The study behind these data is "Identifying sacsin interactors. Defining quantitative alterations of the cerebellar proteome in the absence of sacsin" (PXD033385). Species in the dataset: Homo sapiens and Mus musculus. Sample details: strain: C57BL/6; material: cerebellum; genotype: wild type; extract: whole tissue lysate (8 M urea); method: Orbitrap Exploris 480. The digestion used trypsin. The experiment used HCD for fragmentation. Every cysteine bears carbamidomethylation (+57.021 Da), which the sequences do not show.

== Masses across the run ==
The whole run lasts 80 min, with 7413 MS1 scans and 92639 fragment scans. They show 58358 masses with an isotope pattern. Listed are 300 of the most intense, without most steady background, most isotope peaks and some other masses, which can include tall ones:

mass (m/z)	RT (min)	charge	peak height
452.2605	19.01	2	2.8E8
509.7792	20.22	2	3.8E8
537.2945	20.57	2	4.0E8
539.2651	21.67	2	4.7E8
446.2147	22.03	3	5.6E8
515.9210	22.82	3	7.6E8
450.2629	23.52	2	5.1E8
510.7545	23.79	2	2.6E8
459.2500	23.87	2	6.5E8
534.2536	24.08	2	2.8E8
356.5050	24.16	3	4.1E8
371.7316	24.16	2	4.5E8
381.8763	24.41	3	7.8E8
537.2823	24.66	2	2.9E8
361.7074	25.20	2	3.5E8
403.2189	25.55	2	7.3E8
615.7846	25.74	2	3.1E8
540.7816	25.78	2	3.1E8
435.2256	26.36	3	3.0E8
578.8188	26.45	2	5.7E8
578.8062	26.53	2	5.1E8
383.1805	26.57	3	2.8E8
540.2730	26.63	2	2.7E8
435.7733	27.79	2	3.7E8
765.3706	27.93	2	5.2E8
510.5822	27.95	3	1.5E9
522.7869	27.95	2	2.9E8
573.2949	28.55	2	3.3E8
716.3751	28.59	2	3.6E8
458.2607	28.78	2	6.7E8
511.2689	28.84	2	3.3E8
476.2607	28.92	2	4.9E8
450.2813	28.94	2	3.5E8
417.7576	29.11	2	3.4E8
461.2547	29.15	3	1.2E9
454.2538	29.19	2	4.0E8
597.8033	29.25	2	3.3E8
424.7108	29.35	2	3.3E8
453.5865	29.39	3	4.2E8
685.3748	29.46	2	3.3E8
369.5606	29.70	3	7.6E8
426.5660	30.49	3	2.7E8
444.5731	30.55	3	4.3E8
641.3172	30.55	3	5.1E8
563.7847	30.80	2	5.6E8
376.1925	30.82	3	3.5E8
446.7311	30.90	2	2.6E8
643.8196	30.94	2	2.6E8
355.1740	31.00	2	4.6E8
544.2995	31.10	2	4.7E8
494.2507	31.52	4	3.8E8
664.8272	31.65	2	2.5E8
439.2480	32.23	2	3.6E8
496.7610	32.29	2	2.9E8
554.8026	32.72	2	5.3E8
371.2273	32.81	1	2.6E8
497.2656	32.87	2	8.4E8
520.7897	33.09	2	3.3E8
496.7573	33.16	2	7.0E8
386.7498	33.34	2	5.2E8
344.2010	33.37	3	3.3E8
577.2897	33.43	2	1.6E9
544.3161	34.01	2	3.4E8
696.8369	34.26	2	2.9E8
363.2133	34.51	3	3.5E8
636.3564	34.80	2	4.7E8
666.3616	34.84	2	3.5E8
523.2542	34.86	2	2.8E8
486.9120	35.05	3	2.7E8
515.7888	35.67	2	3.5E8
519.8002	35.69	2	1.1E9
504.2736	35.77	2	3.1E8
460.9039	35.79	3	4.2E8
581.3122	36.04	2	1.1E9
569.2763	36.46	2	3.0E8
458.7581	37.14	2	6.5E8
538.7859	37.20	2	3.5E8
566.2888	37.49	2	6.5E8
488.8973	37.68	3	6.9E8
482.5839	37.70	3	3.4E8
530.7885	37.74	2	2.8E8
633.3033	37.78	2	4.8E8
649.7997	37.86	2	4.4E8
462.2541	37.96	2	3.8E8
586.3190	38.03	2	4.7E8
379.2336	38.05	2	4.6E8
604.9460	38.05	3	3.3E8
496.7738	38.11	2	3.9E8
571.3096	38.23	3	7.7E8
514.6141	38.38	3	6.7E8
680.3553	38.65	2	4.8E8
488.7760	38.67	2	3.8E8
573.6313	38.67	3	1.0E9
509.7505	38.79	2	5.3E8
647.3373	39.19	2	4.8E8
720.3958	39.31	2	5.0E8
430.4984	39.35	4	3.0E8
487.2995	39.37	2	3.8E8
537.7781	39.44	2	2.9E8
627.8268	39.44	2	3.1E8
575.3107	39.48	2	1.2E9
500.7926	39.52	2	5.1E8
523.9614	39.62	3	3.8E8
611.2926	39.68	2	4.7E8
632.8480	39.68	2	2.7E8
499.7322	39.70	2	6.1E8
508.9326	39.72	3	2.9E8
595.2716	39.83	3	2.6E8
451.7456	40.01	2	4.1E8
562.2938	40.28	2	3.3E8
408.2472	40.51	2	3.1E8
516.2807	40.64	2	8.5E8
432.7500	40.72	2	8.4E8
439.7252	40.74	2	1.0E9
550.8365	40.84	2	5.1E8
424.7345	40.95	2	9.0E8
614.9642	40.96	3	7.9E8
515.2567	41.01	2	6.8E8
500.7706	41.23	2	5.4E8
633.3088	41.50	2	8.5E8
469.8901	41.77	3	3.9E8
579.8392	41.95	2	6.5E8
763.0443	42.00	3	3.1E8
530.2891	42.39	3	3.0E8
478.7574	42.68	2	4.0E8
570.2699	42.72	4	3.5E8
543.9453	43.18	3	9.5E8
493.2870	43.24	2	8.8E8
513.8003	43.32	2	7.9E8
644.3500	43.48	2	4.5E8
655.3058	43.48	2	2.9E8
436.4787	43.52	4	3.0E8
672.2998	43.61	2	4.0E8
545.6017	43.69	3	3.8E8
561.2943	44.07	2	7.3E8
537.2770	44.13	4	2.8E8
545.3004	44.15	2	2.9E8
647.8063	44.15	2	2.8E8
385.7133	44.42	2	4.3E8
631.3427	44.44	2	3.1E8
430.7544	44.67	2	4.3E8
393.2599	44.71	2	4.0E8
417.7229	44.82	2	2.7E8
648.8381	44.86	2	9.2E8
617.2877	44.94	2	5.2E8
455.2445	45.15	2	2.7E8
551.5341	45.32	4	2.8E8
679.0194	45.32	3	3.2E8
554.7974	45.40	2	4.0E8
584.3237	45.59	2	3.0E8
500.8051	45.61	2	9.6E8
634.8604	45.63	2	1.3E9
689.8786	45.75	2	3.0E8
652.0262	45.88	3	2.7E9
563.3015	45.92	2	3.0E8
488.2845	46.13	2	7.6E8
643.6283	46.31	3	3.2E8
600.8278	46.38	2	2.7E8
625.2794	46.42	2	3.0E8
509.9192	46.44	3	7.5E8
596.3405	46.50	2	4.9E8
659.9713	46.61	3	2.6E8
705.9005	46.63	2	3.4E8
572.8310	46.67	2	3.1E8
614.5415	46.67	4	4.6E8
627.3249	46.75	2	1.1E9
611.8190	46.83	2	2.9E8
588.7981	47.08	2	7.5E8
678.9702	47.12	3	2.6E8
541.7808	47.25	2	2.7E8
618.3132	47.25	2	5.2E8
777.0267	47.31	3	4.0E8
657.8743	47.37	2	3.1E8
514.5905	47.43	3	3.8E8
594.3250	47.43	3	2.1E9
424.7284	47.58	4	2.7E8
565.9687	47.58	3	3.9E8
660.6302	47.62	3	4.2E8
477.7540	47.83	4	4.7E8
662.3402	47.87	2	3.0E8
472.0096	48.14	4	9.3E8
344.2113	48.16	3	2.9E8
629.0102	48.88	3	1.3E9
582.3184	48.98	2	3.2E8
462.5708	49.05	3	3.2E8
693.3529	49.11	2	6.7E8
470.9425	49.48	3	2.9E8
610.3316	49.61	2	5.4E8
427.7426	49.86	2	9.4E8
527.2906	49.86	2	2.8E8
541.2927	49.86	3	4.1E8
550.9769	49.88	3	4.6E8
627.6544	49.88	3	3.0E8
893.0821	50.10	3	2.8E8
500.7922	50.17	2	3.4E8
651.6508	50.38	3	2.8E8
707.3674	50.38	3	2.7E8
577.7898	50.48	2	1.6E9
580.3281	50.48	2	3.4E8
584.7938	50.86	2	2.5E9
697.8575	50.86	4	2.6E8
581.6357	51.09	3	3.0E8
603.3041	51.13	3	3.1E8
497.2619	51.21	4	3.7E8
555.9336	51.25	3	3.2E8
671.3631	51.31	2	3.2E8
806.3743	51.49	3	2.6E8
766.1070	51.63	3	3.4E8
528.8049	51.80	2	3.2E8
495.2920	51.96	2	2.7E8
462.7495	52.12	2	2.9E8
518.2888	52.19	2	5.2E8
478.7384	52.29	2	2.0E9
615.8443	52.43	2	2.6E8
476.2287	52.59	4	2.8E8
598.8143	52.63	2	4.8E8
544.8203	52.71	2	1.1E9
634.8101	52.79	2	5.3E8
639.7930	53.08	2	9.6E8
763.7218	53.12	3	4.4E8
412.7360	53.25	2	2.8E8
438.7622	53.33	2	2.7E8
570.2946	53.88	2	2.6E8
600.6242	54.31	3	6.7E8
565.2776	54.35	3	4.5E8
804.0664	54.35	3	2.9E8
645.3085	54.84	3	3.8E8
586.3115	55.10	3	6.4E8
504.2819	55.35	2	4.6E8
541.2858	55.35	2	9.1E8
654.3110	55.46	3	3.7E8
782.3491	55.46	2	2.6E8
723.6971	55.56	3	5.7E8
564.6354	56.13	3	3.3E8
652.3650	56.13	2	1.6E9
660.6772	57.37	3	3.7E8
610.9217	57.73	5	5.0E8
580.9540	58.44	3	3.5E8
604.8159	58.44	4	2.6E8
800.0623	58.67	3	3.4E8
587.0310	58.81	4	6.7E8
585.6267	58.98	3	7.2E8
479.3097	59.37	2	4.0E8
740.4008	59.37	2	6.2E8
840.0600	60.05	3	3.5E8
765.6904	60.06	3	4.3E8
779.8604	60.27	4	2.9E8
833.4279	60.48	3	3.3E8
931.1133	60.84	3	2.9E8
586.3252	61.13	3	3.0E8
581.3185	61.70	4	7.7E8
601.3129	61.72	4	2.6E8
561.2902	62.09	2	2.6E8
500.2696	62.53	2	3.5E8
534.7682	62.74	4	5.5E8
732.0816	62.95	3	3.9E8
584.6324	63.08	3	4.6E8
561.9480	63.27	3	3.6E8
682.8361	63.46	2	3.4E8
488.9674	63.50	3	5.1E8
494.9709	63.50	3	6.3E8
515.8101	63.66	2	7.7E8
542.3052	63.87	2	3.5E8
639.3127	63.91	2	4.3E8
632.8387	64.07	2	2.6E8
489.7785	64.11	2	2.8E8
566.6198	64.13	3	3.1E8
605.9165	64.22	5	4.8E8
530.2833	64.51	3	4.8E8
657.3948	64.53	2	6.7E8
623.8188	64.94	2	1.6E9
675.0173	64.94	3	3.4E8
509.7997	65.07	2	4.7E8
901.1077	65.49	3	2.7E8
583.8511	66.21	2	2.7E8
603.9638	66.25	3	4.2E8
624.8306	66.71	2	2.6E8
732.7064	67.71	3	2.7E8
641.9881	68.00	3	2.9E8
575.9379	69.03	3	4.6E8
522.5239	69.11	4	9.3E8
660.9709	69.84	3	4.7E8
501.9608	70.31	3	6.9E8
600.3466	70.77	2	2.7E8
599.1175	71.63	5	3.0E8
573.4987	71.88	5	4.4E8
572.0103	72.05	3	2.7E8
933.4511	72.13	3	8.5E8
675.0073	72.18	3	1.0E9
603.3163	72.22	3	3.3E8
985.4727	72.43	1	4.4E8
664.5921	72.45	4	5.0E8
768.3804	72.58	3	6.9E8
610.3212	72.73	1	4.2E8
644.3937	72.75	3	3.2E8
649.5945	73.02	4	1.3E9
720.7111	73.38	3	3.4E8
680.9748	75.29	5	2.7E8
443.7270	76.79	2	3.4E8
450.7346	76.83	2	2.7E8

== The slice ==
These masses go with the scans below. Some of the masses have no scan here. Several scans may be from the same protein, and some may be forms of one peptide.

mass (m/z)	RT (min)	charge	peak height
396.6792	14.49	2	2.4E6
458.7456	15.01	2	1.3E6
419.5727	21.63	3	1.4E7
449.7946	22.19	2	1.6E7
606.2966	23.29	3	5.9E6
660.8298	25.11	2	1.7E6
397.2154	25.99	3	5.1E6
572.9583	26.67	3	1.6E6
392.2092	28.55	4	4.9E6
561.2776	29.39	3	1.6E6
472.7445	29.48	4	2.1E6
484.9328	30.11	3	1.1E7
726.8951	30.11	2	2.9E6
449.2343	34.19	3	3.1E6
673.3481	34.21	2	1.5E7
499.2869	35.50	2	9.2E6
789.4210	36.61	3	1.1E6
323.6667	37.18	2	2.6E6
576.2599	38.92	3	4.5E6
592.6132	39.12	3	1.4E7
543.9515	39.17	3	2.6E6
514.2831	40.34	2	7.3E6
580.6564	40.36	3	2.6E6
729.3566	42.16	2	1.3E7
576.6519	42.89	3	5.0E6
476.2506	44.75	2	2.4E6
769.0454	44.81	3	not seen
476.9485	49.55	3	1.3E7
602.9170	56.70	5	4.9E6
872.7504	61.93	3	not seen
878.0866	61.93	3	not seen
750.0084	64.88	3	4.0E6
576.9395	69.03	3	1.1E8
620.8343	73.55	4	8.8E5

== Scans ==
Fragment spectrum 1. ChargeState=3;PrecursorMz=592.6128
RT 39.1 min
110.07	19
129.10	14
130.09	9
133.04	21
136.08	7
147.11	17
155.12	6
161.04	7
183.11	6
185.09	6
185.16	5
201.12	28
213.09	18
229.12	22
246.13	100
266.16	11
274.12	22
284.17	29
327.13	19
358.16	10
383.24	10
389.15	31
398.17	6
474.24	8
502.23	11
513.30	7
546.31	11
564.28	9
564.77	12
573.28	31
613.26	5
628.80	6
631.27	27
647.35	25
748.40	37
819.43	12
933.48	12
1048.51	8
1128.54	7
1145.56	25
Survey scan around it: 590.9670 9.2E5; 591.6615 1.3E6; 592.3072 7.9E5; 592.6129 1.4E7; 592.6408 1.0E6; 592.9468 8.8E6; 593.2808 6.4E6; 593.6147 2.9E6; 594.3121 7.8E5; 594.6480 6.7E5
Rank 1: CIDLEPDNATTYVHK
Posterior probability: 99%
Protein: Mitochondrial import receptor subunit TOM70 (Tomm70, Q9CZW5)
Explained peaks:
  110.07 immonium H
  129.10 y1-H2O
  130.09 y1-NH3
  133.04 a1
  136.08 immonium Y
  147.11 y1
  185.09 int. PD-CO
  213.09 int. PD
  246.13 a2
  266.16 y2-H2O
  274.12 b2
  284.17 y2
  327.13 int. PDN
  358.16 int. DLE
  383.24 y3
  389.15 b3
  398.17 int. PDNA
  474.24 a4
  502.23 b4
  546.31 y4
  564.28 y10-H2O++
  564.77 y10-NH3++
  573.28 y10++
  613.26 b5-H2O
  628.80 y11-H2O++
  631.27 b5
  647.35 y5
  748.40 y6
  819.43 y7
  933.48 y8
  1048.51 y9
  1128.54 y10-NH3
  1145.56 y10

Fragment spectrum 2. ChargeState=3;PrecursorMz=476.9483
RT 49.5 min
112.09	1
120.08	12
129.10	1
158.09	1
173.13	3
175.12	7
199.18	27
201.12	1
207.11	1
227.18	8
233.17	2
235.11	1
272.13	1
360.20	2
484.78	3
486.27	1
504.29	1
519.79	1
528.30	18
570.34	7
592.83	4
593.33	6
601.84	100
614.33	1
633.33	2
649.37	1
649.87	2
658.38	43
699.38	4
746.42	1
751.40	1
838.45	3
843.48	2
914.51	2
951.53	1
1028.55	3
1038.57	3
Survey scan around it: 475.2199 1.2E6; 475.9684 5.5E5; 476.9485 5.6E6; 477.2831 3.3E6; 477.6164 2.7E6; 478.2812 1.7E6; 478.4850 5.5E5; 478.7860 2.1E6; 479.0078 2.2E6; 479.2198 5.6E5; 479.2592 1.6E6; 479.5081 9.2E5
Rank 1: ILFSIREPIANR
Posterior probability: 99%
Protein: NAD kinase 2, mitochondrial (Nadk2, Q8C5H8)
Explained peaks:
  112.09 immonium R-NH3
  120.08 immonium F
  158.09 y1-NH3
  173.13 int. SI-CO
  175.12 y1
  199.18 a2
  201.12 int. SI
  207.11 int. FS-CO
  227.18 b2
  235.11 int. FS
  272.13 y2-NH3
  360.20 y3
  484.78 y8++
  486.27 int. SIRE
  504.29 int. FSIR
  519.79 y9-NH3++
  528.30 y9++
  570.34 y5
  592.83 y10-H2O++
  593.33 y10-NH3++
  601.84 y10++
  649.37 y11-H2O++
  649.87 y11-NH3++
  658.38 y11++
  699.38 y6
  838.45 y7-NH3
  951.53 y8-NH3
  1038.57 y9-NH3

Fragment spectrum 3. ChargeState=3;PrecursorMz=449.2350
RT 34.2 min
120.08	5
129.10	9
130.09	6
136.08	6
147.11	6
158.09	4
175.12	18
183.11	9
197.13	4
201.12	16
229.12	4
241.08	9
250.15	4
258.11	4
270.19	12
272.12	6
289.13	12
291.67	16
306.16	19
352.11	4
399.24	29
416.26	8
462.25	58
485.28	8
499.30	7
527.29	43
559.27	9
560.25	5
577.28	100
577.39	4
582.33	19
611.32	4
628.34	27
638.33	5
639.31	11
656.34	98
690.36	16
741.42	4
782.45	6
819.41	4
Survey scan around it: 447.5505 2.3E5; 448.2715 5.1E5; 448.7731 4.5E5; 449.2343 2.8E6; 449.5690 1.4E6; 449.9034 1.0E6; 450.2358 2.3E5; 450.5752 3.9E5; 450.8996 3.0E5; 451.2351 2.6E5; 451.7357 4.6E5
Rank 1: RLEQEIDGVMR
Posterior probability: 99%
Protein: Voltage-dependent calcium channel subunit alpha-2/delta-2 (Cacna2d2, Q6PHS9)
Explained peaks:
  158.09 y1-NH3
  175.12 y1
  201.12 int. ID-CO
  229.12 int. ID
  258.11 int. EQ
  270.19 b2
  272.12 int. DGV
  289.13 y2-NH3
  306.16 y2
  399.24 b3
  462.25 y4
  499.30 a4
  527.29 b4
  559.27 y5-H2O
  560.25 y5-NH3
  577.28 y5
  628.34 a5
  638.33 b5-H2O
  639.31 b5-NH3
  656.34 b5
  690.36 y6
  819.41 y7

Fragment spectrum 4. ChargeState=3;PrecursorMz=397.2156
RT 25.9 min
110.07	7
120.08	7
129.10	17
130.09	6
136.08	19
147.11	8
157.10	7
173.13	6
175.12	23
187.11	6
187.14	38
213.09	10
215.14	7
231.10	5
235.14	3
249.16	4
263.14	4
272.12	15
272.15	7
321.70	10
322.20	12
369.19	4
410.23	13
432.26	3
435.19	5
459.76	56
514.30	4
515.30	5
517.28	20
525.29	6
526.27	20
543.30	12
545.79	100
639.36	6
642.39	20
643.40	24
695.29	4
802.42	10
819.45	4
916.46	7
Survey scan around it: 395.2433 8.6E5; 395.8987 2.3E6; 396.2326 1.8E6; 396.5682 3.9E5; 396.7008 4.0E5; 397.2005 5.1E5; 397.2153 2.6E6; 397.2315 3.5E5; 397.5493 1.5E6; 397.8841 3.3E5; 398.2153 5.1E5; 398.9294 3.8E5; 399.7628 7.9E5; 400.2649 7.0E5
Rank 1: VGDVYIPRDR
Posterior probability: 99%
Protein: Serine/arginine-rich splicing factor 2 (Srsf2, Q62093)
Explained peaks:
  129.10 a2
  136.08 immonium Y
  157.10 b2
  175.12 y1
  235.14 int. VY-CO
  263.14 int. VY
  272.12 b3
  272.15 y4++
  369.19 int. PRD
  410.23 y6++
  435.19 int. GDVY
  459.76 y7++
  517.28 y8++
  525.29 y4-H2O
  526.27 y4-NH3
  543.30 y4
  545.79 y9++
  639.36 y5-NH3
  802.42 y6-NH3
  819.45 y6

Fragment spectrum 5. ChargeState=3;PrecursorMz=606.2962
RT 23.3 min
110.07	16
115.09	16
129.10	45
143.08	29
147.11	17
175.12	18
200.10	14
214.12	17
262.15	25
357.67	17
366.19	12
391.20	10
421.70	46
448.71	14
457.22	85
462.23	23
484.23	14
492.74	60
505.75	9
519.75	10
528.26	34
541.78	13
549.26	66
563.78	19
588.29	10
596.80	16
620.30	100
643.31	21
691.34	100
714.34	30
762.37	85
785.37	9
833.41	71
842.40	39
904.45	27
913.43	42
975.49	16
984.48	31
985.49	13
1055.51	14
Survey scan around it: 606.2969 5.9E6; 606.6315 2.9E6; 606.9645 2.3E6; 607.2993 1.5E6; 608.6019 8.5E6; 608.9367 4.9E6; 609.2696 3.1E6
Rank 1: KQQEEAQAAAAAASAESR
Posterior probability: 99%
Protein: Sodium channel protein type 2 subunit alpha (Scn2a, B1AWN6)
Explained peaks:
  115.09 int. AA-CO
  143.08 int. AA
  175.12 y1
  200.10 int. AQ
  214.12 int. AAA
  262.15 y2
  357.67 b6++
  391.20 y3
  421.70 b7++
  448.71 b8-NH3++
  457.22 b8++
  462.23 y4
  484.23 b9-NH3++
  492.74 b9++
  519.75 b10-NH3++
  528.26 b10++
  549.26 y5
  563.78 b11++
  620.30 y6
  643.31 b5
  691.34 y7
  714.34 b6
  762.37 y8
  833.41 y9
  842.40 b7
  904.45 y10
  913.43 b8
  975.49 y11
  984.48 b9
  1055.51 b10

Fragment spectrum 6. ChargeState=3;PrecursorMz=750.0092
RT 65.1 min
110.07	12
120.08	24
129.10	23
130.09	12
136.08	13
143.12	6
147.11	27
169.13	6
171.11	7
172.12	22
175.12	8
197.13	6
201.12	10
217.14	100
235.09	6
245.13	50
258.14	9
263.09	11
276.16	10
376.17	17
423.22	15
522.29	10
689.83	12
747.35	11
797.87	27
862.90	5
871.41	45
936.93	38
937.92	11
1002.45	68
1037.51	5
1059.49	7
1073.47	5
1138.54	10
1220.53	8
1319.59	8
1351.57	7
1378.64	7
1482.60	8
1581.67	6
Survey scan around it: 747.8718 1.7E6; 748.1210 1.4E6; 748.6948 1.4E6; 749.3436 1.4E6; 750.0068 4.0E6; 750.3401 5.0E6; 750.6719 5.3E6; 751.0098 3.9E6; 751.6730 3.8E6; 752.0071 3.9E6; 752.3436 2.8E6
Rank 1: MIMMFTDGGEDRVQDVFEK
Posterior probability: 99%
Protein: Voltage-dependent calcium channel subunit alpha-2/delta-2 (Cacna2d2, Q6PHS9)
Explained peaks:
  120.08 immonium F
  129.10 y1-H2O
  130.09 y1-NH3
  147.11 y1
  217.14 a2
  245.13 b2
  258.14 y2-H2O
  276.16 y2
  376.17 b3
  423.22 y3
  522.29 y4
  689.83 y12++
  747.35 y13++
  797.87 y14++
  862.90 y15-NH3++
  871.41 y15++
  936.93 y16++
  1002.45 y17++
  1378.64 y12

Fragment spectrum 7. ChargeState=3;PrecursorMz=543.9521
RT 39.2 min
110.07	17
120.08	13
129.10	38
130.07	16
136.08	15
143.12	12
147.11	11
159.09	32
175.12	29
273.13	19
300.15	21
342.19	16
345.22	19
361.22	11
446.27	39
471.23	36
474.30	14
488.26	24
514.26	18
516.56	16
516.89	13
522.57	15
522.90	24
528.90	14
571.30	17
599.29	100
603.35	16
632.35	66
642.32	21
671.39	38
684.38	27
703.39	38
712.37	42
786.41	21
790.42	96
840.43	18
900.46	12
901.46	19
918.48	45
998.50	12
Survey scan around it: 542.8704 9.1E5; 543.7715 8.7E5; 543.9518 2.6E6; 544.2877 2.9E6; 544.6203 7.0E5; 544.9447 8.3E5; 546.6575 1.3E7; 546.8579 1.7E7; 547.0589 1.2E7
Rank 1: RGQEQLQSAWTGLR
Posterior probability: 99%
Protein: Spectrin beta chain (Sptbn4, Q8VIE5)
Explained peaks:
  159.09 immonium W
  175.12 y1
  300.15 b5++
  342.19 b3
  345.22 y3
  446.27 y4
  471.23 b4
  571.30 a5
  599.29 b5
  632.35 y5
  684.38 a6
  703.39 y6
  712.37 b6
  790.42 y7
  840.43 b7
  901.46 y8-NH3
  918.48 y8
  998.50 b9

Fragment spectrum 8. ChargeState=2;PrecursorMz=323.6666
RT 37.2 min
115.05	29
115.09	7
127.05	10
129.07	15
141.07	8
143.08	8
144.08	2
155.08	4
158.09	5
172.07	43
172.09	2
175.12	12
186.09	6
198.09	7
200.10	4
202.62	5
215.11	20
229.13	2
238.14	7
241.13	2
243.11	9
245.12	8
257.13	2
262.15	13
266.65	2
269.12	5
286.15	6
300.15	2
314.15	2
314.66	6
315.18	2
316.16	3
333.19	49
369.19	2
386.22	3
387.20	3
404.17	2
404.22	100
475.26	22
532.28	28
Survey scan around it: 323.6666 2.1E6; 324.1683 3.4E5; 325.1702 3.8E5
Rank 1: (carb)-AGAATGR
Posterior probability: 90%
Protein: ATP synthase F(1) complex subunit beta, mitochondrial (ATP5F1B, P06576, Homo sapiens)
Explained peaks:
  115.05 b1
  115.09 int. AA-CO
  129.07 int. GA
  143.08 int. AA
  144.08 a2
  158.09 y1-NH3
  172.07 b2
  175.12 y1
  200.10 int. GAA
  202.62 y4++
  215.11 a3
  229.13 y5-H2O++
  238.14 y5++
  243.11 b3
  266.65 y6++
  286.15 a4
  314.15 b4
  314.66 precursor-H2O++
  315.18 y3-H2O
  316.16 y3-NH3
  333.19 y3
  386.22 y4-H2O
  387.20 y4-NH3
  404.22 y4
  475.26 y5
  532.28 y6

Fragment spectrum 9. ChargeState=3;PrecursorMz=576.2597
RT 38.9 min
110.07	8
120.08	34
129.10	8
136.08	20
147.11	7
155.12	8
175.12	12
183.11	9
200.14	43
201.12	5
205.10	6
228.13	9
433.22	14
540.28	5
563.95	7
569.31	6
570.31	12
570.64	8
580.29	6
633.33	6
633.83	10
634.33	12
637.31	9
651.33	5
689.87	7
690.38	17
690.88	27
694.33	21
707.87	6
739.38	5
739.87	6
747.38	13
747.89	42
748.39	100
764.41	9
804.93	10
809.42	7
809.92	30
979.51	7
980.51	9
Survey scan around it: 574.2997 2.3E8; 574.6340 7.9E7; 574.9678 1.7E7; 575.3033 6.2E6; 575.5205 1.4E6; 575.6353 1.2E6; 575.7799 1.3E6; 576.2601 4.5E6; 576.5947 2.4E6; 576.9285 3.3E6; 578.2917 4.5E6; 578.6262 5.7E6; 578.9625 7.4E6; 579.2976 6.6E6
Rank 1: FGGNPGGFGNQGGFGNSR
Posterior probability: 90%
Protein: TAR DNA-binding protein 43 (Tardbp, Q921F2)
Explained peaks:
  120.08 immonium F
  175.12 y1
  205.10 b2
  433.22 y4
  580.29 y5
  637.31 y6
  694.33 y7

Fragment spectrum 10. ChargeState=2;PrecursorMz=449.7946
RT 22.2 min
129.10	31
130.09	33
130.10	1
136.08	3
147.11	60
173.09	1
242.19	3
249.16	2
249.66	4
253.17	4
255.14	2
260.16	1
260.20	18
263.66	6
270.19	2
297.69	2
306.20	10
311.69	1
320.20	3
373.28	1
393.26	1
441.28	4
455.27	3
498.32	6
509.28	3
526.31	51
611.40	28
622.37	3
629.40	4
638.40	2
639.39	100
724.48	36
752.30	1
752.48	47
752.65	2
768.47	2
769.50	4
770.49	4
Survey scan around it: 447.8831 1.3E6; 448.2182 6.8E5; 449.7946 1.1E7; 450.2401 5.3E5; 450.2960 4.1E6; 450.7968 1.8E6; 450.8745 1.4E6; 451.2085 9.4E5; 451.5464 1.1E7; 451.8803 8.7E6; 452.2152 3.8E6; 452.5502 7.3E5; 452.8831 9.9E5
Rank 1: LRANALIK
Posterior probability: 98%
Protein: Mitochondrial import receptor subunit TOM70 (Tomm70, Q9CZW5)
Explained peaks:
  129.10 y1-H2O
  130.09 y1-NH3
  147.11 y1
  242.19 y2-H2O
  253.17 b2-NH3
  255.14 b5-NH3++
  260.20 y2
  263.66 b5++
  270.19 b2
  311.69 b6-NH3++
  320.20 b6++
  373.28 y3
  393.26 y7++
  441.28 precursor-NH3++
  455.27 b4
  498.32 a5
  509.28 b5-NH3
  526.31 b5
  611.40 a6
  622.37 b6-NH3
  629.40 y6
  639.39 b6
  724.48 a7
  752.48 b7
  768.47 y7-NH3

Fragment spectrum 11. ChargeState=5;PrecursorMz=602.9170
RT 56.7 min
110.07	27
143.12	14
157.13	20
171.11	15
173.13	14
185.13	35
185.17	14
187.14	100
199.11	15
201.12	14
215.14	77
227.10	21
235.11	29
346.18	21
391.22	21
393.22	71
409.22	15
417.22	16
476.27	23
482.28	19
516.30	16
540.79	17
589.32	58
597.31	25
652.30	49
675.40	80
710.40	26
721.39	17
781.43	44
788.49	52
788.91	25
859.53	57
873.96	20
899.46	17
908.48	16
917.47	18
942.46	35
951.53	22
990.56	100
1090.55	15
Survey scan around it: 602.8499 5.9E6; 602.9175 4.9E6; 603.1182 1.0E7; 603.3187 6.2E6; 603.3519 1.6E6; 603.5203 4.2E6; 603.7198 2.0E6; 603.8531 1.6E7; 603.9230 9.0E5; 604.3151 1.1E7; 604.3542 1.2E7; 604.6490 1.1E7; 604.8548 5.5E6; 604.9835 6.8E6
Rank 1: ASLHGGEPTTIIRQDLGSPEGIALDHLGR
Posterior probability: 90%
Protein: Nidogen-1 (Nid1, P10493)
Explained peaks:
  110.07 immonium H
  391.22 y7++
  393.22 y11+++
  409.22 b4
  476.27 y9++
  482.28 y4
  540.79 y10++
  589.32 b12++
  597.31 y5
  652.30 b7
  710.40 y6
  781.43 y7
  788.91 b15++
  873.96 b17++
  908.48 b18-H2O++
  917.47 b18++
  951.53 y9

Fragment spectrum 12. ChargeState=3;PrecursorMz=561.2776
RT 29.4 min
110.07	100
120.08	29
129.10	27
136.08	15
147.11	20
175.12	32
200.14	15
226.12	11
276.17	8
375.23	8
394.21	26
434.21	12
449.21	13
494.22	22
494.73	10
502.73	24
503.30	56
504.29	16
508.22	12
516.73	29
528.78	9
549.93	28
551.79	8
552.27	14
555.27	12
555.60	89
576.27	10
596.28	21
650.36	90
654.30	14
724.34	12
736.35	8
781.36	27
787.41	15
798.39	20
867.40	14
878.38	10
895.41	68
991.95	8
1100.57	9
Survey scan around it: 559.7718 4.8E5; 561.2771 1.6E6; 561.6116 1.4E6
Rank 1: RYEFQGNHFQVTR
Posterior probability: 99%
Protein: Dipeptidyl peptidase 3 (Dpp3, Q99KK7)
Explained peaks:
  110.07 immonium H
  120.08 immonium F
  136.08 immonium Y
  175.12 y1
  276.17 y2
  375.23 y3
  394.21 y6++
  449.21 b3
  503.30 y4
  508.22 b8-NH3++
  516.73 b8++
  555.27 precursor-H2O+++
  555.60 precursor-NH3+++
  596.28 b4
  650.36 y5
  654.30 b10++
  724.34 b5
  781.36 b6
  787.41 y6
  867.40 a7
  878.38 b7-NH3
  895.41 b7

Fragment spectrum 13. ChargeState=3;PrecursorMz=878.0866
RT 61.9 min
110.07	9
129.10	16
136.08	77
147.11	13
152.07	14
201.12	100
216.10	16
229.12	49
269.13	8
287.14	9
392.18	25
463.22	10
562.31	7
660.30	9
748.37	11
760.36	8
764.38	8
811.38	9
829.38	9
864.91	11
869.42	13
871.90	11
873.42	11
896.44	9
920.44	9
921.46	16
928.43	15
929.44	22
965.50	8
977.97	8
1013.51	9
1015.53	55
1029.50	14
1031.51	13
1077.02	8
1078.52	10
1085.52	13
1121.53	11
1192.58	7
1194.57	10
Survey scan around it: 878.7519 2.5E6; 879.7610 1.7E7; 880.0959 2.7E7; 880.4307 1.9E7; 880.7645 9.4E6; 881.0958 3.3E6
Rank 1: DLYANTVLSGGS(fo)TM(ox)YPGIADRMQK
Posterior probability: 15%
Other possibilities: DLYANTVLS(fo)GGSTM(ox)YPGIADRMQK 15%; DLYANTVLSGGST(fo)M(ox)YPGIADRMQK 5%
The doubt is over which residue is modified.
Protein: Beta-actin-like protein 2 (ACTBL2, Q562R1, Homo sapiens), if the peptide is right
Explained peaks for the first candidate:
  129.10 y1-H2O
  136.08 immonium Y
  147.11 y1
  201.12 a2
  216.10 int. NT
  229.12 b2
  269.13 int. ANT-H2O
  287.14 int. ANT
  392.18 b3
  463.22 b4
  562.31 y4
  660.30 b6-H2O
  748.37 y6
  760.36 b7-NH3
  871.90 y16++
  896.44 y17-CH4SO++
  928.43 y17++
  977.97 y18++
  1015.53 y9
  1077.02 y20-NH3++
  1085.52 y20++

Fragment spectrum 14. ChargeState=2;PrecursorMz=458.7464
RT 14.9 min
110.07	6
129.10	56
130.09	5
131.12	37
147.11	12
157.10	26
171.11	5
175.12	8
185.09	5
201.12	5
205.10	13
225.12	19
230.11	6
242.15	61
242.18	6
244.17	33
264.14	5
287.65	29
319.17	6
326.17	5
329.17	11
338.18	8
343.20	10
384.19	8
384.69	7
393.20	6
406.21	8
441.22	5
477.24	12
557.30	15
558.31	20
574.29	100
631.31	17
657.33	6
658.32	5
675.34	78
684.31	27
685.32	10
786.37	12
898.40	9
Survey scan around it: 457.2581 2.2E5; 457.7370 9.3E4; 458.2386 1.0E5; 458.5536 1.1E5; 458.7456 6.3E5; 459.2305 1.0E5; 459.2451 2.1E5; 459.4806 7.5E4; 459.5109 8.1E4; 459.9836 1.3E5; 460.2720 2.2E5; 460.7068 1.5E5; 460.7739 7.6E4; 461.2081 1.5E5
Rank 1: LQTPASGRS
Posterior probability: 99%
Protein: Peroxiredoxin-like 2A (Prxl2a, Q9CYH2)
Explained peaks:
  225.12 b2-NH3
  230.11 int. QT
  242.15 b2
  287.65 y6++
  319.17 y3
  326.17 b3-NH3
  329.17 y7-H2O++
  338.18 y7++
  343.20 b3
  393.20 y8-H2O++
  406.21 y4
  477.24 y5
  574.29 y6
  657.33 y7-H2O
  658.32 y7-NH3
  675.34 y7
  786.37 y8-NH3

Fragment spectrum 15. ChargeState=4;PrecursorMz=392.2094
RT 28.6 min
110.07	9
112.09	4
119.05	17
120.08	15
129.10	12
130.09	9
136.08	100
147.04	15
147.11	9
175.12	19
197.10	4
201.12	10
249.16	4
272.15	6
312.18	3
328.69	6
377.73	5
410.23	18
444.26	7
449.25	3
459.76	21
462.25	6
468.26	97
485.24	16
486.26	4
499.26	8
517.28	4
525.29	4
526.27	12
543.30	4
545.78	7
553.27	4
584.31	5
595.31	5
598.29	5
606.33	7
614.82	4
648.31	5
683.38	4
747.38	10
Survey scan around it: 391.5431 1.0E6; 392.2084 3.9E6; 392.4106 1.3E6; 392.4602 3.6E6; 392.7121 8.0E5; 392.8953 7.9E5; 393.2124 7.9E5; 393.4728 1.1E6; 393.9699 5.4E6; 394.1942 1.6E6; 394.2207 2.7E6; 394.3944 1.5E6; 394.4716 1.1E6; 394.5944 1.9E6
Against scan 4, the neutral mass is about 376.18 Da heavier. Recurring here: scan 4's y1, y4, y4++, y6++, y7++, y8++ and y9++. Moved by the same mass: that scan's b3 to 648.31 (b6 here).
Rank 1: YGRVGDVYIPRDR
Posterior probability: 99%
Protein: Serine/arginine-rich splicing factor 2 (Srsf2, Q62093)
Explained peaks:
  112.09 immonium R-NH3
  136.08 immonium Y
  175.12 y1
  272.15 y4++
  328.69 y5++
  410.23 y6++
  449.25 y11+++
  459.76 y7++
  468.26 y12+++
  517.28 y8++
  525.29 y4-H2O
  526.27 y4-NH3
  543.30 y4
  545.78 y9++
  595.31 y10++
  648.31 b6
  747.38 b7

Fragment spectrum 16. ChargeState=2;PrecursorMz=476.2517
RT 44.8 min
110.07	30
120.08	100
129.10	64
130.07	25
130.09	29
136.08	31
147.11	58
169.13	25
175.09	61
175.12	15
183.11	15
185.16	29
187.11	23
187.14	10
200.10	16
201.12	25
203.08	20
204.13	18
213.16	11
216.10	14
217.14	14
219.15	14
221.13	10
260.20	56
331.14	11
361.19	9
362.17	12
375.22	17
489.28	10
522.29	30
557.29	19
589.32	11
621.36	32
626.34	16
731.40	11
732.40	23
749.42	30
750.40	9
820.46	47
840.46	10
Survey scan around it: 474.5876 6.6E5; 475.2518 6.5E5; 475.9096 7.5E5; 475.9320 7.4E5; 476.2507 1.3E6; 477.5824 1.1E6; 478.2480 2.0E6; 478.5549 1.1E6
Rank 1: MAQVFDLK
Posterior probability: 99%
Protein: 1-phosphatidylinositol 3-phosphate 5-kinase (Pikfyve, Q9Z1T6)
Explained peaks:
  120.08 immonium F
  129.10 y1-H2O
  130.09 y1-NH3
  147.11 y1
  175.09 a2
  200.10 int. AQ
  203.08 b2
  260.20 y2
  331.14 b3
  362.17 int. VFD
  375.22 y3
  522.29 y4
  621.36 y5
  731.40 y6-H2O
  732.40 y6-NH3
  749.42 y6
  820.46 y7

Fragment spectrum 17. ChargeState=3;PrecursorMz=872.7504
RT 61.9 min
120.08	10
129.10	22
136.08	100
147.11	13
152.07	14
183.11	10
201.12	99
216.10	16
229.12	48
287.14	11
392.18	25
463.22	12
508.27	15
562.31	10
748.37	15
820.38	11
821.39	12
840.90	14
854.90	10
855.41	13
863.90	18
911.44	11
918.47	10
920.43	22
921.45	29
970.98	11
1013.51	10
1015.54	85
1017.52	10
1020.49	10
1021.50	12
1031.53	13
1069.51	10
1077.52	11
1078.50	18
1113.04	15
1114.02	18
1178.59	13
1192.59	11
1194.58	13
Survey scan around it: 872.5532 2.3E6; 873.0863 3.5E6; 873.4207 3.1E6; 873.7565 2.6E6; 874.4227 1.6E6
Rank 1: DLYANTVLSGGS(fo)TMYPGIADRMQK
Posterior probability: 60%
Other possibilities: DLYANTVLSGGST(fo)MYPGIADRMQK 25%
The doubt is over which residue is modified.
Protein: Beta-actin-like protein 2 (ACTBL2, Q562R1, Homo sapiens), if the peptide is right
Explained peaks for the first candidate:
  129.10 y1-H2O
  136.08 immonium Y
  147.11 y1
  201.12 a2
  216.10 int. NT
  229.12 b2
  287.14 int. ANT
  392.18 b3
  463.22 b4
  508.27 y9++
  562.31 y4
  748.37 y6
  820.38 y15++
  854.90 y16-H2O++
  855.41 y16-H2O++ isotope
  863.90 y16++
  911.44 y17-H2O++
  918.47 y8
  920.43 y17++
  1015.54 y9
  1020.49 y19++
  1077.52 y20++
  1113.04 y21++
  1178.59 y10
  1194.58 y22++

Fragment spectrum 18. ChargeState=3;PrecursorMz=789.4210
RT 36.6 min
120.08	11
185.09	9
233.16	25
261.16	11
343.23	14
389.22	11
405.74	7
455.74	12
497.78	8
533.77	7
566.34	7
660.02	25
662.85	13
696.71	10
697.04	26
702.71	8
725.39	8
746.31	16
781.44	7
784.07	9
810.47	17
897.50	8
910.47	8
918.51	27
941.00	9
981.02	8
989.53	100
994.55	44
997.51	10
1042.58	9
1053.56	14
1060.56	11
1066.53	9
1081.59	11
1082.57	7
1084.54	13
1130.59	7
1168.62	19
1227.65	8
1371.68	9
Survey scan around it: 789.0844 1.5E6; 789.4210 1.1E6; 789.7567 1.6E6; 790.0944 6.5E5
Rank 1: FLQPGSQRKPPPDGPYVEVVR
Posterior probability: 90%
Protein: Glutathione S-transferase A4 (Gsta4, P24472)
Explained peaks:
  120.08 immonium F
  233.16 a2
  261.16 b2
  389.22 b3
  660.02 y18+++
  662.85 y12++
  702.71 y19+++
  918.51 y8
  941.00 y17++
  981.02 y18-NH3++
  989.53 y18++
  997.51 b18++
  1042.58 b9
  1053.56 y19++
  1130.59 y10
  1227.65 y11
Probably co-isolated: GRPALASQESSLSSPSPSSPVPVK [z=3] - y3 343.23, b6 566.34, b8 781.44, y8 810.47, y9 897.50, y11 1081.59, b11 1084.54, y12 1168.62

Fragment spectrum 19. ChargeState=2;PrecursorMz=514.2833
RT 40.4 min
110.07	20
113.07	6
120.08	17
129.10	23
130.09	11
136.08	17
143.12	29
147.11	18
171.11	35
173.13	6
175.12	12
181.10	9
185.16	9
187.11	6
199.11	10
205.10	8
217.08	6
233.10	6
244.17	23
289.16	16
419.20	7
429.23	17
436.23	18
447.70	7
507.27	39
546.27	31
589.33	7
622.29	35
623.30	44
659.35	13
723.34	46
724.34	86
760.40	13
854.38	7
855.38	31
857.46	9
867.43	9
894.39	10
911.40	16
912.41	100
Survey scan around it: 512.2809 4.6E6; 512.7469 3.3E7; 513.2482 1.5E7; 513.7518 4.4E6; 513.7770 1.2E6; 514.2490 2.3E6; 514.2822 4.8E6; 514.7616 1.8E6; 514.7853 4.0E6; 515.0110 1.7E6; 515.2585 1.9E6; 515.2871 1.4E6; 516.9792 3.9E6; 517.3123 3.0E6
Rank 1: GIPTLPMNGK
Posterior probability: 99%
Protein: Sodium channel protein type 2 subunit alpha (Scn2a, B1AWN6)
Explained peaks:
  129.10 y1-H2O
  130.09 y1-NH3
  143.12 a2
  147.11 y1
  171.11 b2
  187.11 y2-NH3
  429.23 y8++
  546.27 y5
  659.35 y6
  760.40 y7
  857.46 y8
Probably co-isolated: LGMTDAFGGR [z=2] - y1 175.12, y3 289.16, y4 436.23, y5 507.27, y6 622.29, y7 723.34, y8 854.38, y9 911.40

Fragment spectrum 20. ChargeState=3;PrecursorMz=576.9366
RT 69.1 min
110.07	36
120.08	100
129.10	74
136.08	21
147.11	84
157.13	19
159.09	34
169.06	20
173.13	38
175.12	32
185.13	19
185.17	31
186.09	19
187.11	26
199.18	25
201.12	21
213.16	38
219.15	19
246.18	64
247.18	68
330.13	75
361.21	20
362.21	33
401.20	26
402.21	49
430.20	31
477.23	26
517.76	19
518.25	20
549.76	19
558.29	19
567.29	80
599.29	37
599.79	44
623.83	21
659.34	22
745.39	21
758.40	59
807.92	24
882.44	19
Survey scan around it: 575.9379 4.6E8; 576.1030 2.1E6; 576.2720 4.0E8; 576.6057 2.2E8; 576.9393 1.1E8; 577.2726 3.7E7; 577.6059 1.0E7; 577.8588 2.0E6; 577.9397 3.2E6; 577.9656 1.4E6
Rank 1: no confident match

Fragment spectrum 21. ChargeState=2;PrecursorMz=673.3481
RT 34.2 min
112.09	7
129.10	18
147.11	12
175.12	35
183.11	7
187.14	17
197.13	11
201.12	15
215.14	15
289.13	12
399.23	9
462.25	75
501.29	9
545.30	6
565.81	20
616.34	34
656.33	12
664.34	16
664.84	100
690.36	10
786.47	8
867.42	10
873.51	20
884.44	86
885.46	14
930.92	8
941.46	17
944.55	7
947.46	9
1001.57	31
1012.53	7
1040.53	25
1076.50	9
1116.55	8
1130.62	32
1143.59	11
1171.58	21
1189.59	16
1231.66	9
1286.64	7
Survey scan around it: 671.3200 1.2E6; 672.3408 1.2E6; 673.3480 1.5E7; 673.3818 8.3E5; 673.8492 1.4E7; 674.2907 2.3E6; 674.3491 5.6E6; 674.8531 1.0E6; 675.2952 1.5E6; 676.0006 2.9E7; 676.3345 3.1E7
The same neutral mass as scan 3, in a different charge state and at about the same time. The peaks in common include that scan's b3, b5, y1, y4 and y6.
Rank 1: RLEQEIDGVMR
Posterior probability: 99%
Protein: Voltage-dependent calcium channel subunit alpha-2/delta-2 (Cacna2d2, Q6PHS9)
Explained peaks:
  112.09 immonium R-NH3
  175.12 y1
  289.13 y2-NH3
  399.23 b3
  462.25 y4
  656.33 b5
  664.34 precursor-H2O++
  664.84 precursor-NH3++
  690.36 y6
  867.42 b7-NH3
  884.44 b7
  941.46 b8
  947.46 y8
  1040.53 b9
  1076.50 y9
  1143.59 a10
  1171.58 b10
  1189.59 y10

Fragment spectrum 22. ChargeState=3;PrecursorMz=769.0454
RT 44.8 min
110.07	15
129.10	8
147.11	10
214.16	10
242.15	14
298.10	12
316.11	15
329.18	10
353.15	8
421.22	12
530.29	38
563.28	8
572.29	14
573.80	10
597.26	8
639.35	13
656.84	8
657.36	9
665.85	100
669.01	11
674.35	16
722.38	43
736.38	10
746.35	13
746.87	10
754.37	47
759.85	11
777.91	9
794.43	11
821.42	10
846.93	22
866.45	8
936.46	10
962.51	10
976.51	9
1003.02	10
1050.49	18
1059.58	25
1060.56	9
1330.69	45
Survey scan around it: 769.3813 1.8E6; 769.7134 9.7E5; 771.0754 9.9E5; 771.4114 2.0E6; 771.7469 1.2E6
Rank 1: EADMSSIQIPSSPPAHGSPQLR
Posterior probability: 90%
Protein: Serine/threonine-protein phosphatase 6 regulatory subunit 1 (Ppp6r1, Q7TSI3)
Explained peaks:
  110.07 immonium H
  214.16 int. IQ-CO
  242.15 int. IQ
  298.10 b3-H2O
  316.11 b3
  329.18 y6++
  530.29 y10++
  573.80 y11++
  639.35 y6-H2O
  656.84 y13-H2O++
  657.36 y6
  665.85 y13++
  722.38 y14++
  777.91 y15-NH3++
  794.43 y7
  962.51 y9
  1059.58 y10
  1330.69 y13

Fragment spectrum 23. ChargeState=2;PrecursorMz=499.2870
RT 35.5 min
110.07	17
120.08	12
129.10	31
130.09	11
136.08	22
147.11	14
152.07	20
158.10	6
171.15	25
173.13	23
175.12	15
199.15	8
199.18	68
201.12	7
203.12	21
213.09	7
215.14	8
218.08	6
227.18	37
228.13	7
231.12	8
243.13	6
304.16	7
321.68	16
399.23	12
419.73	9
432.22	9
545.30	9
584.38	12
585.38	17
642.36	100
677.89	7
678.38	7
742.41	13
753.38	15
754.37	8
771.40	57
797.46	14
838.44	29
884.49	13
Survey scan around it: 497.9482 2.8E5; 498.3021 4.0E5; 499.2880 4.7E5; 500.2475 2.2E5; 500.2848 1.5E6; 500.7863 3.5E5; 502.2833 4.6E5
Rank 1: LLEPLQER
Posterior probability: 99%
Protein: Spectrin beta chain (Sptbn4, Q8VIE5)
Explained peaks:
  175.12 y1
  199.18 a2
  215.14 int. LE-CO
  227.18 b2
  243.13 int. LE
  304.16 y2
  321.68 y5++
  432.22 y3
  545.30 y4
  642.36 y5
  754.37 y6-NH3
  771.40 y6
  884.49 y7

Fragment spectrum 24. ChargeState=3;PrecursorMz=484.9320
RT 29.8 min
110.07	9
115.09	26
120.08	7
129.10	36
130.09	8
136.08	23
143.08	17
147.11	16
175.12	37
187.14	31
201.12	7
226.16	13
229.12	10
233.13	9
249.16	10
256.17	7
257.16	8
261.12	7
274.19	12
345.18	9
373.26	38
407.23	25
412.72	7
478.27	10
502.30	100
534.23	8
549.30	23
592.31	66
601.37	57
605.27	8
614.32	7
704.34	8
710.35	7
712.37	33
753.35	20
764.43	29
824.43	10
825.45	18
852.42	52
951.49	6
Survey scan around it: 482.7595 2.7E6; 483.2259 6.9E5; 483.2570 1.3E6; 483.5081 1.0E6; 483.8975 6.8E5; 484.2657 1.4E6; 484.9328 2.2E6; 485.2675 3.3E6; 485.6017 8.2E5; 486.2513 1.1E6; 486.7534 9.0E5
Rank 1: KPPPDGPYVEVVR
Posterior probability: 99%
Protein: Glutathione S-transferase A4 (Gsta4, P24472)
Explained peaks:
  136.08 immonium Y
  175.12 y1
  201.12 int. VE-CO
  226.16 b2
  229.12 int. VE
  233.13 int. PY-CO
  257.16 y2-NH3
  261.12 int. PY
  274.19 y2
  345.18 b7++
  373.26 y3
  502.30 y4
  592.31 b6
  601.37 y5
  614.32 y11++
  764.43 y6
  824.43 a8
  852.42 b8
  951.49 b9
Probably co-isolated: AALYAAPYK [z=2] - b2 143.08, y1 147.11, b3 256.17, y5 549.30, y6 712.37, y7 825.45

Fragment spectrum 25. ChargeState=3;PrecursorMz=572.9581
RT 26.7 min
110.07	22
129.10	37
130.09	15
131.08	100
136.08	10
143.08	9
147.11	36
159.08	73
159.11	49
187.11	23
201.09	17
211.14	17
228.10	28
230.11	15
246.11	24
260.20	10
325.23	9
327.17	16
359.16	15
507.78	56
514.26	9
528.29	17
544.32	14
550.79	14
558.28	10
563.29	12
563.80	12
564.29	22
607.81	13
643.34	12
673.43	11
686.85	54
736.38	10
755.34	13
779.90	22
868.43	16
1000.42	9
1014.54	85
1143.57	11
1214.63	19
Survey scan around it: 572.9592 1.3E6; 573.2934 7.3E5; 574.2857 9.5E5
Rank 1: SASVSAAEPEDKGDIIK
Posterior probability: 99%
Protein: Intermembrane lipid transfer protein VPS13A (Vps13a, Q5H8C4)
Explained peaks:
  129.10 y1-H2O
  130.09 y1-NH3
  131.08 a2
  143.08 int. AA
  147.11 y1
  159.08 b2
  159.11 int. SV-CO
  187.11 int. SV
  201.09 int. AE
  228.10 b3-H2O
  230.11 int. SAA
  246.11 b3
  260.20 y2
  327.17 b4-H2O
  507.78 y9++
  563.29 y10-H2O++
  563.80 y10-H2O++ isotope
  607.81 y11++
  643.34 y12++
  673.43 y6
  686.85 y13++
  736.38 y14++
  779.90 y15++
  1014.54 y9
  1143.57 y10
  1214.63 y11

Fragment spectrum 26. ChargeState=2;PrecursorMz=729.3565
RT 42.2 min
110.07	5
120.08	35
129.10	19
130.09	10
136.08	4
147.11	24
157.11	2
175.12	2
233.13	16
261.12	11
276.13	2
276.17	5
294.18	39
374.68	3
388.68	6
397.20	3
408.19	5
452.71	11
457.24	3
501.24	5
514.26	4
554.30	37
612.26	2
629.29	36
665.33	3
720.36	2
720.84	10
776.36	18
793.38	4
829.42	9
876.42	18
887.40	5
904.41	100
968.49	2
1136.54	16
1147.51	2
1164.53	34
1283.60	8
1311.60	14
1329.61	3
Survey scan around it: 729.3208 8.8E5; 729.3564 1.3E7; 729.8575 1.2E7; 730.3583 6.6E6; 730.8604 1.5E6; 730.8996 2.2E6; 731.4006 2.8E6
Rank 1: REVEDFQPYFK
Posterior probability: 99%
Protein: Peroxiredoxin-like 2A (Prxl2a, Q9CYH2)
Explained peaks:
  120.08 immonium F
  129.10 y1-H2O
  130.09 y1-NH3
  136.08 immonium Y
  147.11 y1
  233.13 int. PY-CO
  261.12 int. PY
  276.13 int. FQ
  276.17 y2-H2O
  294.18 y2
  388.68 b6++
  408.19 int. PYF
  452.71 b7++
  457.24 y3
  501.24 b8++
  514.26 b4
  554.30 y4
  612.26 b5-NH3
  629.29 b5
  665.33 y5-NH3
  720.36 precursor-H2O++
  720.84 precursor-NH3++
  776.36 b6
  829.42 y6
  876.42 a7
  887.40 b7-NH3
  904.41 b7
  1136.54 a9
  1147.51 b9-NH3
  1164.53 b9
  1283.60 y10-H2O
  1311.60 b10

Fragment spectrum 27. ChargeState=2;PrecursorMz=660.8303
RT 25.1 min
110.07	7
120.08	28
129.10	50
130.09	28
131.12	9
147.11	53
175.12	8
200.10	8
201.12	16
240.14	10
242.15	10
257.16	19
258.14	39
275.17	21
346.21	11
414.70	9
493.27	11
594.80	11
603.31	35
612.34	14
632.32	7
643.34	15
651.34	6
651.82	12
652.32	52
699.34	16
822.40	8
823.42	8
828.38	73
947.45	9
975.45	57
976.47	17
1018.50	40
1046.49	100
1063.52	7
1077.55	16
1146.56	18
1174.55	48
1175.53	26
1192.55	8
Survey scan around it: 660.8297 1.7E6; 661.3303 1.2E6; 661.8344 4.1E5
Rank 1: DLNRAEEFAQK
Posterior probability: 99%
Protein: Trans-1,2-dihydrobenzene-1,2-diol dehydrogenase (Dhdh, Q9DBB8)
Explained peaks:
  120.08 immonium F
  129.10 y1-H2O
  130.09 y1-NH3
  147.11 y1
  200.10 int. AQ
  201.12 a2
  257.16 y2-H2O
  258.14 y2-NH3
  275.17 y2
  346.21 y3
  414.70 b7++
  493.27 y4
  594.80 y10-NH3++
  603.31 y10++
  652.32 precursor-NH3++
  699.34 b6
  822.40 y7
  828.38 b7
  947.45 a8
  975.45 b8
  1018.50 a9
  1046.49 b9
  1146.56 a10
  1174.55 b10

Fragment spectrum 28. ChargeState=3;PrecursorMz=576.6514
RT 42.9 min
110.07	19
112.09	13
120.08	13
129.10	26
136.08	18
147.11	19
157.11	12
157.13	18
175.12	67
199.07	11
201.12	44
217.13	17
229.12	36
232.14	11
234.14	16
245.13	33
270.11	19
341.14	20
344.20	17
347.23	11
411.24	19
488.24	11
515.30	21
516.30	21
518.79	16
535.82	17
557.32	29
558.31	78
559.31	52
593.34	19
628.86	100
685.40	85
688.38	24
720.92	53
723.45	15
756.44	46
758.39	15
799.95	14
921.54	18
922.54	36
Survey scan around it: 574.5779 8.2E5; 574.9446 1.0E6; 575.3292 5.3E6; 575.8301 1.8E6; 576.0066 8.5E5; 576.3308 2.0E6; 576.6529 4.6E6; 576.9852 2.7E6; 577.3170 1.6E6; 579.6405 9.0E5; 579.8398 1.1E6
Rank 1: ESAALADRLIQGQVTR
Posterior probability: 99%
Protein: Ecotropic viral integration site 5 like (Evi5l, H3BKQ3)
Explained peaks:
  112.09 immonium R-NH3
  157.11 y1-H2O
  175.12 y1
  199.07 b2-H2O
  201.12 int. VT
  270.11 b3-H2O
  341.14 b4-H2O
  535.82 y9++
  593.34 y10++
  628.86 y11++
  685.40 y12++
  688.38 y6
  720.92 y13++
  756.44 y14++
  799.95 y15++

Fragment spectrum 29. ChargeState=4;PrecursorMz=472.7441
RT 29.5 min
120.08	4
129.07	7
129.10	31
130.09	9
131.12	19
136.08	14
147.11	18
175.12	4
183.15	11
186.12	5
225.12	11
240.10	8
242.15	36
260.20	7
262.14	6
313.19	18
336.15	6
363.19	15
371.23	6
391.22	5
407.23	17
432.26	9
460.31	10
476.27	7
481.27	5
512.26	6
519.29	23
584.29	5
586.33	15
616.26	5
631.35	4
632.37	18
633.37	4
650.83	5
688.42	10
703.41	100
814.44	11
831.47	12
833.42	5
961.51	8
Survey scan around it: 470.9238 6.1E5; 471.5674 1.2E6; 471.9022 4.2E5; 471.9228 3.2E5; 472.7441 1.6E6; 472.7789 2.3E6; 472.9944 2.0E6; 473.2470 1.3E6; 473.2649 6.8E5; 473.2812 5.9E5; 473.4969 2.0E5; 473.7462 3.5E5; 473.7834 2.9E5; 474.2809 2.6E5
Rank 1: GKEDEGTPIKEDIITDK
Posterior probability: 99%
Protein: Sodium channel protein type 2 subunit alpha (Scn2a, B1AWN6)
Explained peaks:
  129.10 y1-H2O
  130.09 y1-NH3
  147.11 y1
  186.12 b2
  262.14 y2
  363.19 y3
  371.23 int. IKE
  391.22 y10+++
  476.27 y4
  481.27 y8++
  586.33 y10++
  616.26 b6
  833.42 y7

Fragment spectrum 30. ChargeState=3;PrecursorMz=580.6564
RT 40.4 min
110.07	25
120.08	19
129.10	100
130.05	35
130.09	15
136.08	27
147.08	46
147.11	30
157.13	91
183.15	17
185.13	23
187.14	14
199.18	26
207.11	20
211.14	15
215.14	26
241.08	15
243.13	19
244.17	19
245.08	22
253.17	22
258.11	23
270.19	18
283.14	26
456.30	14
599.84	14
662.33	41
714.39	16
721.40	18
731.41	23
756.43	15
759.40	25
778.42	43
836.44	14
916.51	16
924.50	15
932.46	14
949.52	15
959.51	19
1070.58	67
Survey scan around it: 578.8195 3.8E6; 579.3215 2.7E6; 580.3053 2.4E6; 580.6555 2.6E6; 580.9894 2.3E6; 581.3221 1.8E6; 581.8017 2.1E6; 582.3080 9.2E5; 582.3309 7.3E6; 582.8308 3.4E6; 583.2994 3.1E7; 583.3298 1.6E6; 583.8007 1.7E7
Rank 1: ALDEIKPLEDLNNKK
Posterior probability: 90%
Protein: Sodium channel protein type 2 subunit alpha (Scn2a, B1AWN6)
Explained peaks:
  129.10 y1-H2O
  130.09 y1-NH3
  147.11 y1
  157.13 a2
  185.13 b2
  599.84 y10++
  731.41 y6
  778.42 y13++
  1070.58 y9

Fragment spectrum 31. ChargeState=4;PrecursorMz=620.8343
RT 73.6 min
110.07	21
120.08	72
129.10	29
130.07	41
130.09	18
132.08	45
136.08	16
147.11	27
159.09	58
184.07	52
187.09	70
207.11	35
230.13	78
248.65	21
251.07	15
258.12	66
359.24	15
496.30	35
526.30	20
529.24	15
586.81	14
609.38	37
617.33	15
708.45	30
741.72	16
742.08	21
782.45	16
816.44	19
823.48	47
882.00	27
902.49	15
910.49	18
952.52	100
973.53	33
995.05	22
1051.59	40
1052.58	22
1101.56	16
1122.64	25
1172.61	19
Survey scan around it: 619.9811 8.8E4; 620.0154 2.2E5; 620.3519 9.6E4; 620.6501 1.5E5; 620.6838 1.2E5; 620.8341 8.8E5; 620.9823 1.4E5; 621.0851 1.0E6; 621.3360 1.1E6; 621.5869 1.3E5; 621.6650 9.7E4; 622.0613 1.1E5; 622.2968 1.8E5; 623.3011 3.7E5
Rank 1: AWSFNINRVAAQAVEDVLHIAR
Posterior probability: 90%
Protein: NAD kinase 2, mitochondrial (Nadk2, Q8C5H8)
Explained peaks:
  110.07 immonium H
  120.08 immonium F
  159.09 immonium W
  230.13 a2
  248.65 y4++
  258.12 b2
  359.24 y3
  496.30 y4
  526.30 y9++
  609.38 y5
  617.33 y11-NH3++
  708.45 y6
  823.48 y7
  952.52 y8
  995.05 y18++
  1051.59 y9
  1122.64 y10

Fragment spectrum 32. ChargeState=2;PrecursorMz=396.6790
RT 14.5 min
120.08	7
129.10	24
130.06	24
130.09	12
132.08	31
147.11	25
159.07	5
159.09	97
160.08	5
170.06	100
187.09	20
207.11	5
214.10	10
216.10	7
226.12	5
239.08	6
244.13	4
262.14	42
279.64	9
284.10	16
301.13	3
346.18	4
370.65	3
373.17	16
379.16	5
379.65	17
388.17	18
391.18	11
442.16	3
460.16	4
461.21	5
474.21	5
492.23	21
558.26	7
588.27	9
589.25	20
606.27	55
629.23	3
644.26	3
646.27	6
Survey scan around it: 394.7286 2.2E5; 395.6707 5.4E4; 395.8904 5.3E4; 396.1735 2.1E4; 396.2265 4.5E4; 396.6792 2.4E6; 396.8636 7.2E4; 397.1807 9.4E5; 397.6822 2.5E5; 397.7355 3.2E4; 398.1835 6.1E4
Rank 1: WADSADK
Posterior probability: 60%
Protein: Myelin protein zero-like 2 (Mpzl2, F6RG10), if the peptide is right
Explained peaks:
  129.10 y1-H2O
  130.09 y1-NH3
  147.11 y1
  159.07 int. SA
  159.09 immonium W
  244.13 y2-H2O
  262.14 y2
  388.17 precursor-NH3++
  442.16 b4-H2O
  588.27 y6-H2O
  589.25 y6-NH3
  606.27 y6

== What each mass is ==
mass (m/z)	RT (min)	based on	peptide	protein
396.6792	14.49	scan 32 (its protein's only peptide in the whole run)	WADSADK (uncertain)	Mpzl2, if the peptide is right (rests on one peptide)
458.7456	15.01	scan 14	LQTPASGRS	Prxl2a
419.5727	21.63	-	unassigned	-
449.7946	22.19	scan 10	LRANALIK	Tomm70
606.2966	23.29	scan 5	KQQEEAQAAAAAASAESR	Scn2a
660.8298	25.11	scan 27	DLNRAEEFAQK	Dhdh
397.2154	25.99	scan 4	VGDVYIPRDR	Srsf2
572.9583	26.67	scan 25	SASVSAAEPEDKGDIIK	Vps13a
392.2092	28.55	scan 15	YGRVGDVYIPRDR	Srsf2
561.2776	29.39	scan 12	RYEFQGNHFQVTR	Dpp3
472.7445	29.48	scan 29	GKEDEGTPIKEDIITDK	Scn2a
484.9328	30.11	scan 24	KPPPDGPYVEVVR	Gsta4
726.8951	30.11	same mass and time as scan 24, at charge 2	KPPPDGPYVEVVR	Gsta4
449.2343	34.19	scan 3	RLEQEIDGVMR	Cacna2d2
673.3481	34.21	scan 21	RLEQEIDGVMR	Cacna2d2
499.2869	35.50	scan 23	LLEPLQER	Sptbn4
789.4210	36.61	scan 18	FLQPGSQRKPPPDGPYVEVVR	Gsta4
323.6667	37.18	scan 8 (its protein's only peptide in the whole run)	(carb)-AGAATGR	ATP5F1B (rests on one peptide)
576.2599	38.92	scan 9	FGGNPGGFGNQGGFGNSR	Tardbp
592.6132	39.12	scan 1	CIDLEPDNATTYVHK	Tomm70
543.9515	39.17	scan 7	RGQEQLQSAWTGLR	Sptbn4
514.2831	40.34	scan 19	GIPTLPMNGK	Scn2a
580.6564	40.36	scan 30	ALDEIKPLEDLNNKK	Scn2a
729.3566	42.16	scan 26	REVEDFQPYFK	Prxl2a
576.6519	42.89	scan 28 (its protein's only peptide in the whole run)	ESAALADRLIQGQVTR	Evi5l (rests on one peptide)
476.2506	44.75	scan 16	MAQVFDLK	Pikfyve
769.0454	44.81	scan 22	EADMSSIQIPSSPPAHGSPQLR	Ppp6r1
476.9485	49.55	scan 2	ILFSIREPIANR	Nadk2
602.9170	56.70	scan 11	ASLHGGEPTTIIRQDLGSPEGIALDHLGR	Nid1
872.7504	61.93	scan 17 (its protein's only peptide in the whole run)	DLYANTVLSGGS(fo)TMYPGIADRMQK (uncertain)	ACTBL2, if the peptide is right (rests on one peptide)
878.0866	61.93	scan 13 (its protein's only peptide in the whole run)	DLYANTVLSGGS(fo)TM(ox)YPGIADRMQK (only a guess)	ACTBL2, if the peptide is right (rests on one peptide)
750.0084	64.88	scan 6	MIMMFTDGGEDRVQDVFEK	Cacna2d2
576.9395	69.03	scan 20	unassigned	-
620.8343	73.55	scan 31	AWSFNINRVAAQAVEDVLHIAR	Nadk2

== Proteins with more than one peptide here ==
- Scans 1 and 10: 2 peptides of Mitochondrial import receptor subunit TOM70 (Tomm70, Q9CZW5). These scans cover residues 368-375 and 505-519 of its 611 residues.
- Scans 2 and 31: 2 peptides of NAD kinase 2, mitochondrial (Nadk2, Q8C5H8). These scans cover residues 328-349 and 383-394 of its 452 residues.
- Scans 3, 6 and 21: 2 peptides of Voltage-dependent calcium channel subunit alpha-2/delta-2 (Cacna2d2, Q6PHS9). These scans cover residues 79-89 and 398-416 of its 1154 residues.
- Scans 4 and 15: 2 peptides of Serine/arginine-rich splicing factor 2 (Srsf2, Q62093). These scans cover residues 37-49 of its 221 residues.
- Scans 5, 19, 29 and 30: 4 peptides of Sodium channel protein type 2 subunit alpha (Scn2a, B1AWN6). These scans cover residues 455-472, 634-643, 1036-1050 and 1938-1954 of its 2006 residues.
- Scans 7 and 23: 2 peptides of Spectrin beta chain (Sptbn4, Q8VIE5). These scans cover residues 1496-1503 and 1590-1603 of its 2561 residues.
- Scans 14 and 26: 2 peptides of Peroxiredoxin-like 2A (Prxl2a, Q9CYH2). These scans cover residues 108-118 and 210-218 of its 218 residues.
- Scans 18 and 24: 2 peptides of Glutathione S-transferase A4 (Gsta4, P24472). These scans cover residues 197-217 of its 222 residues.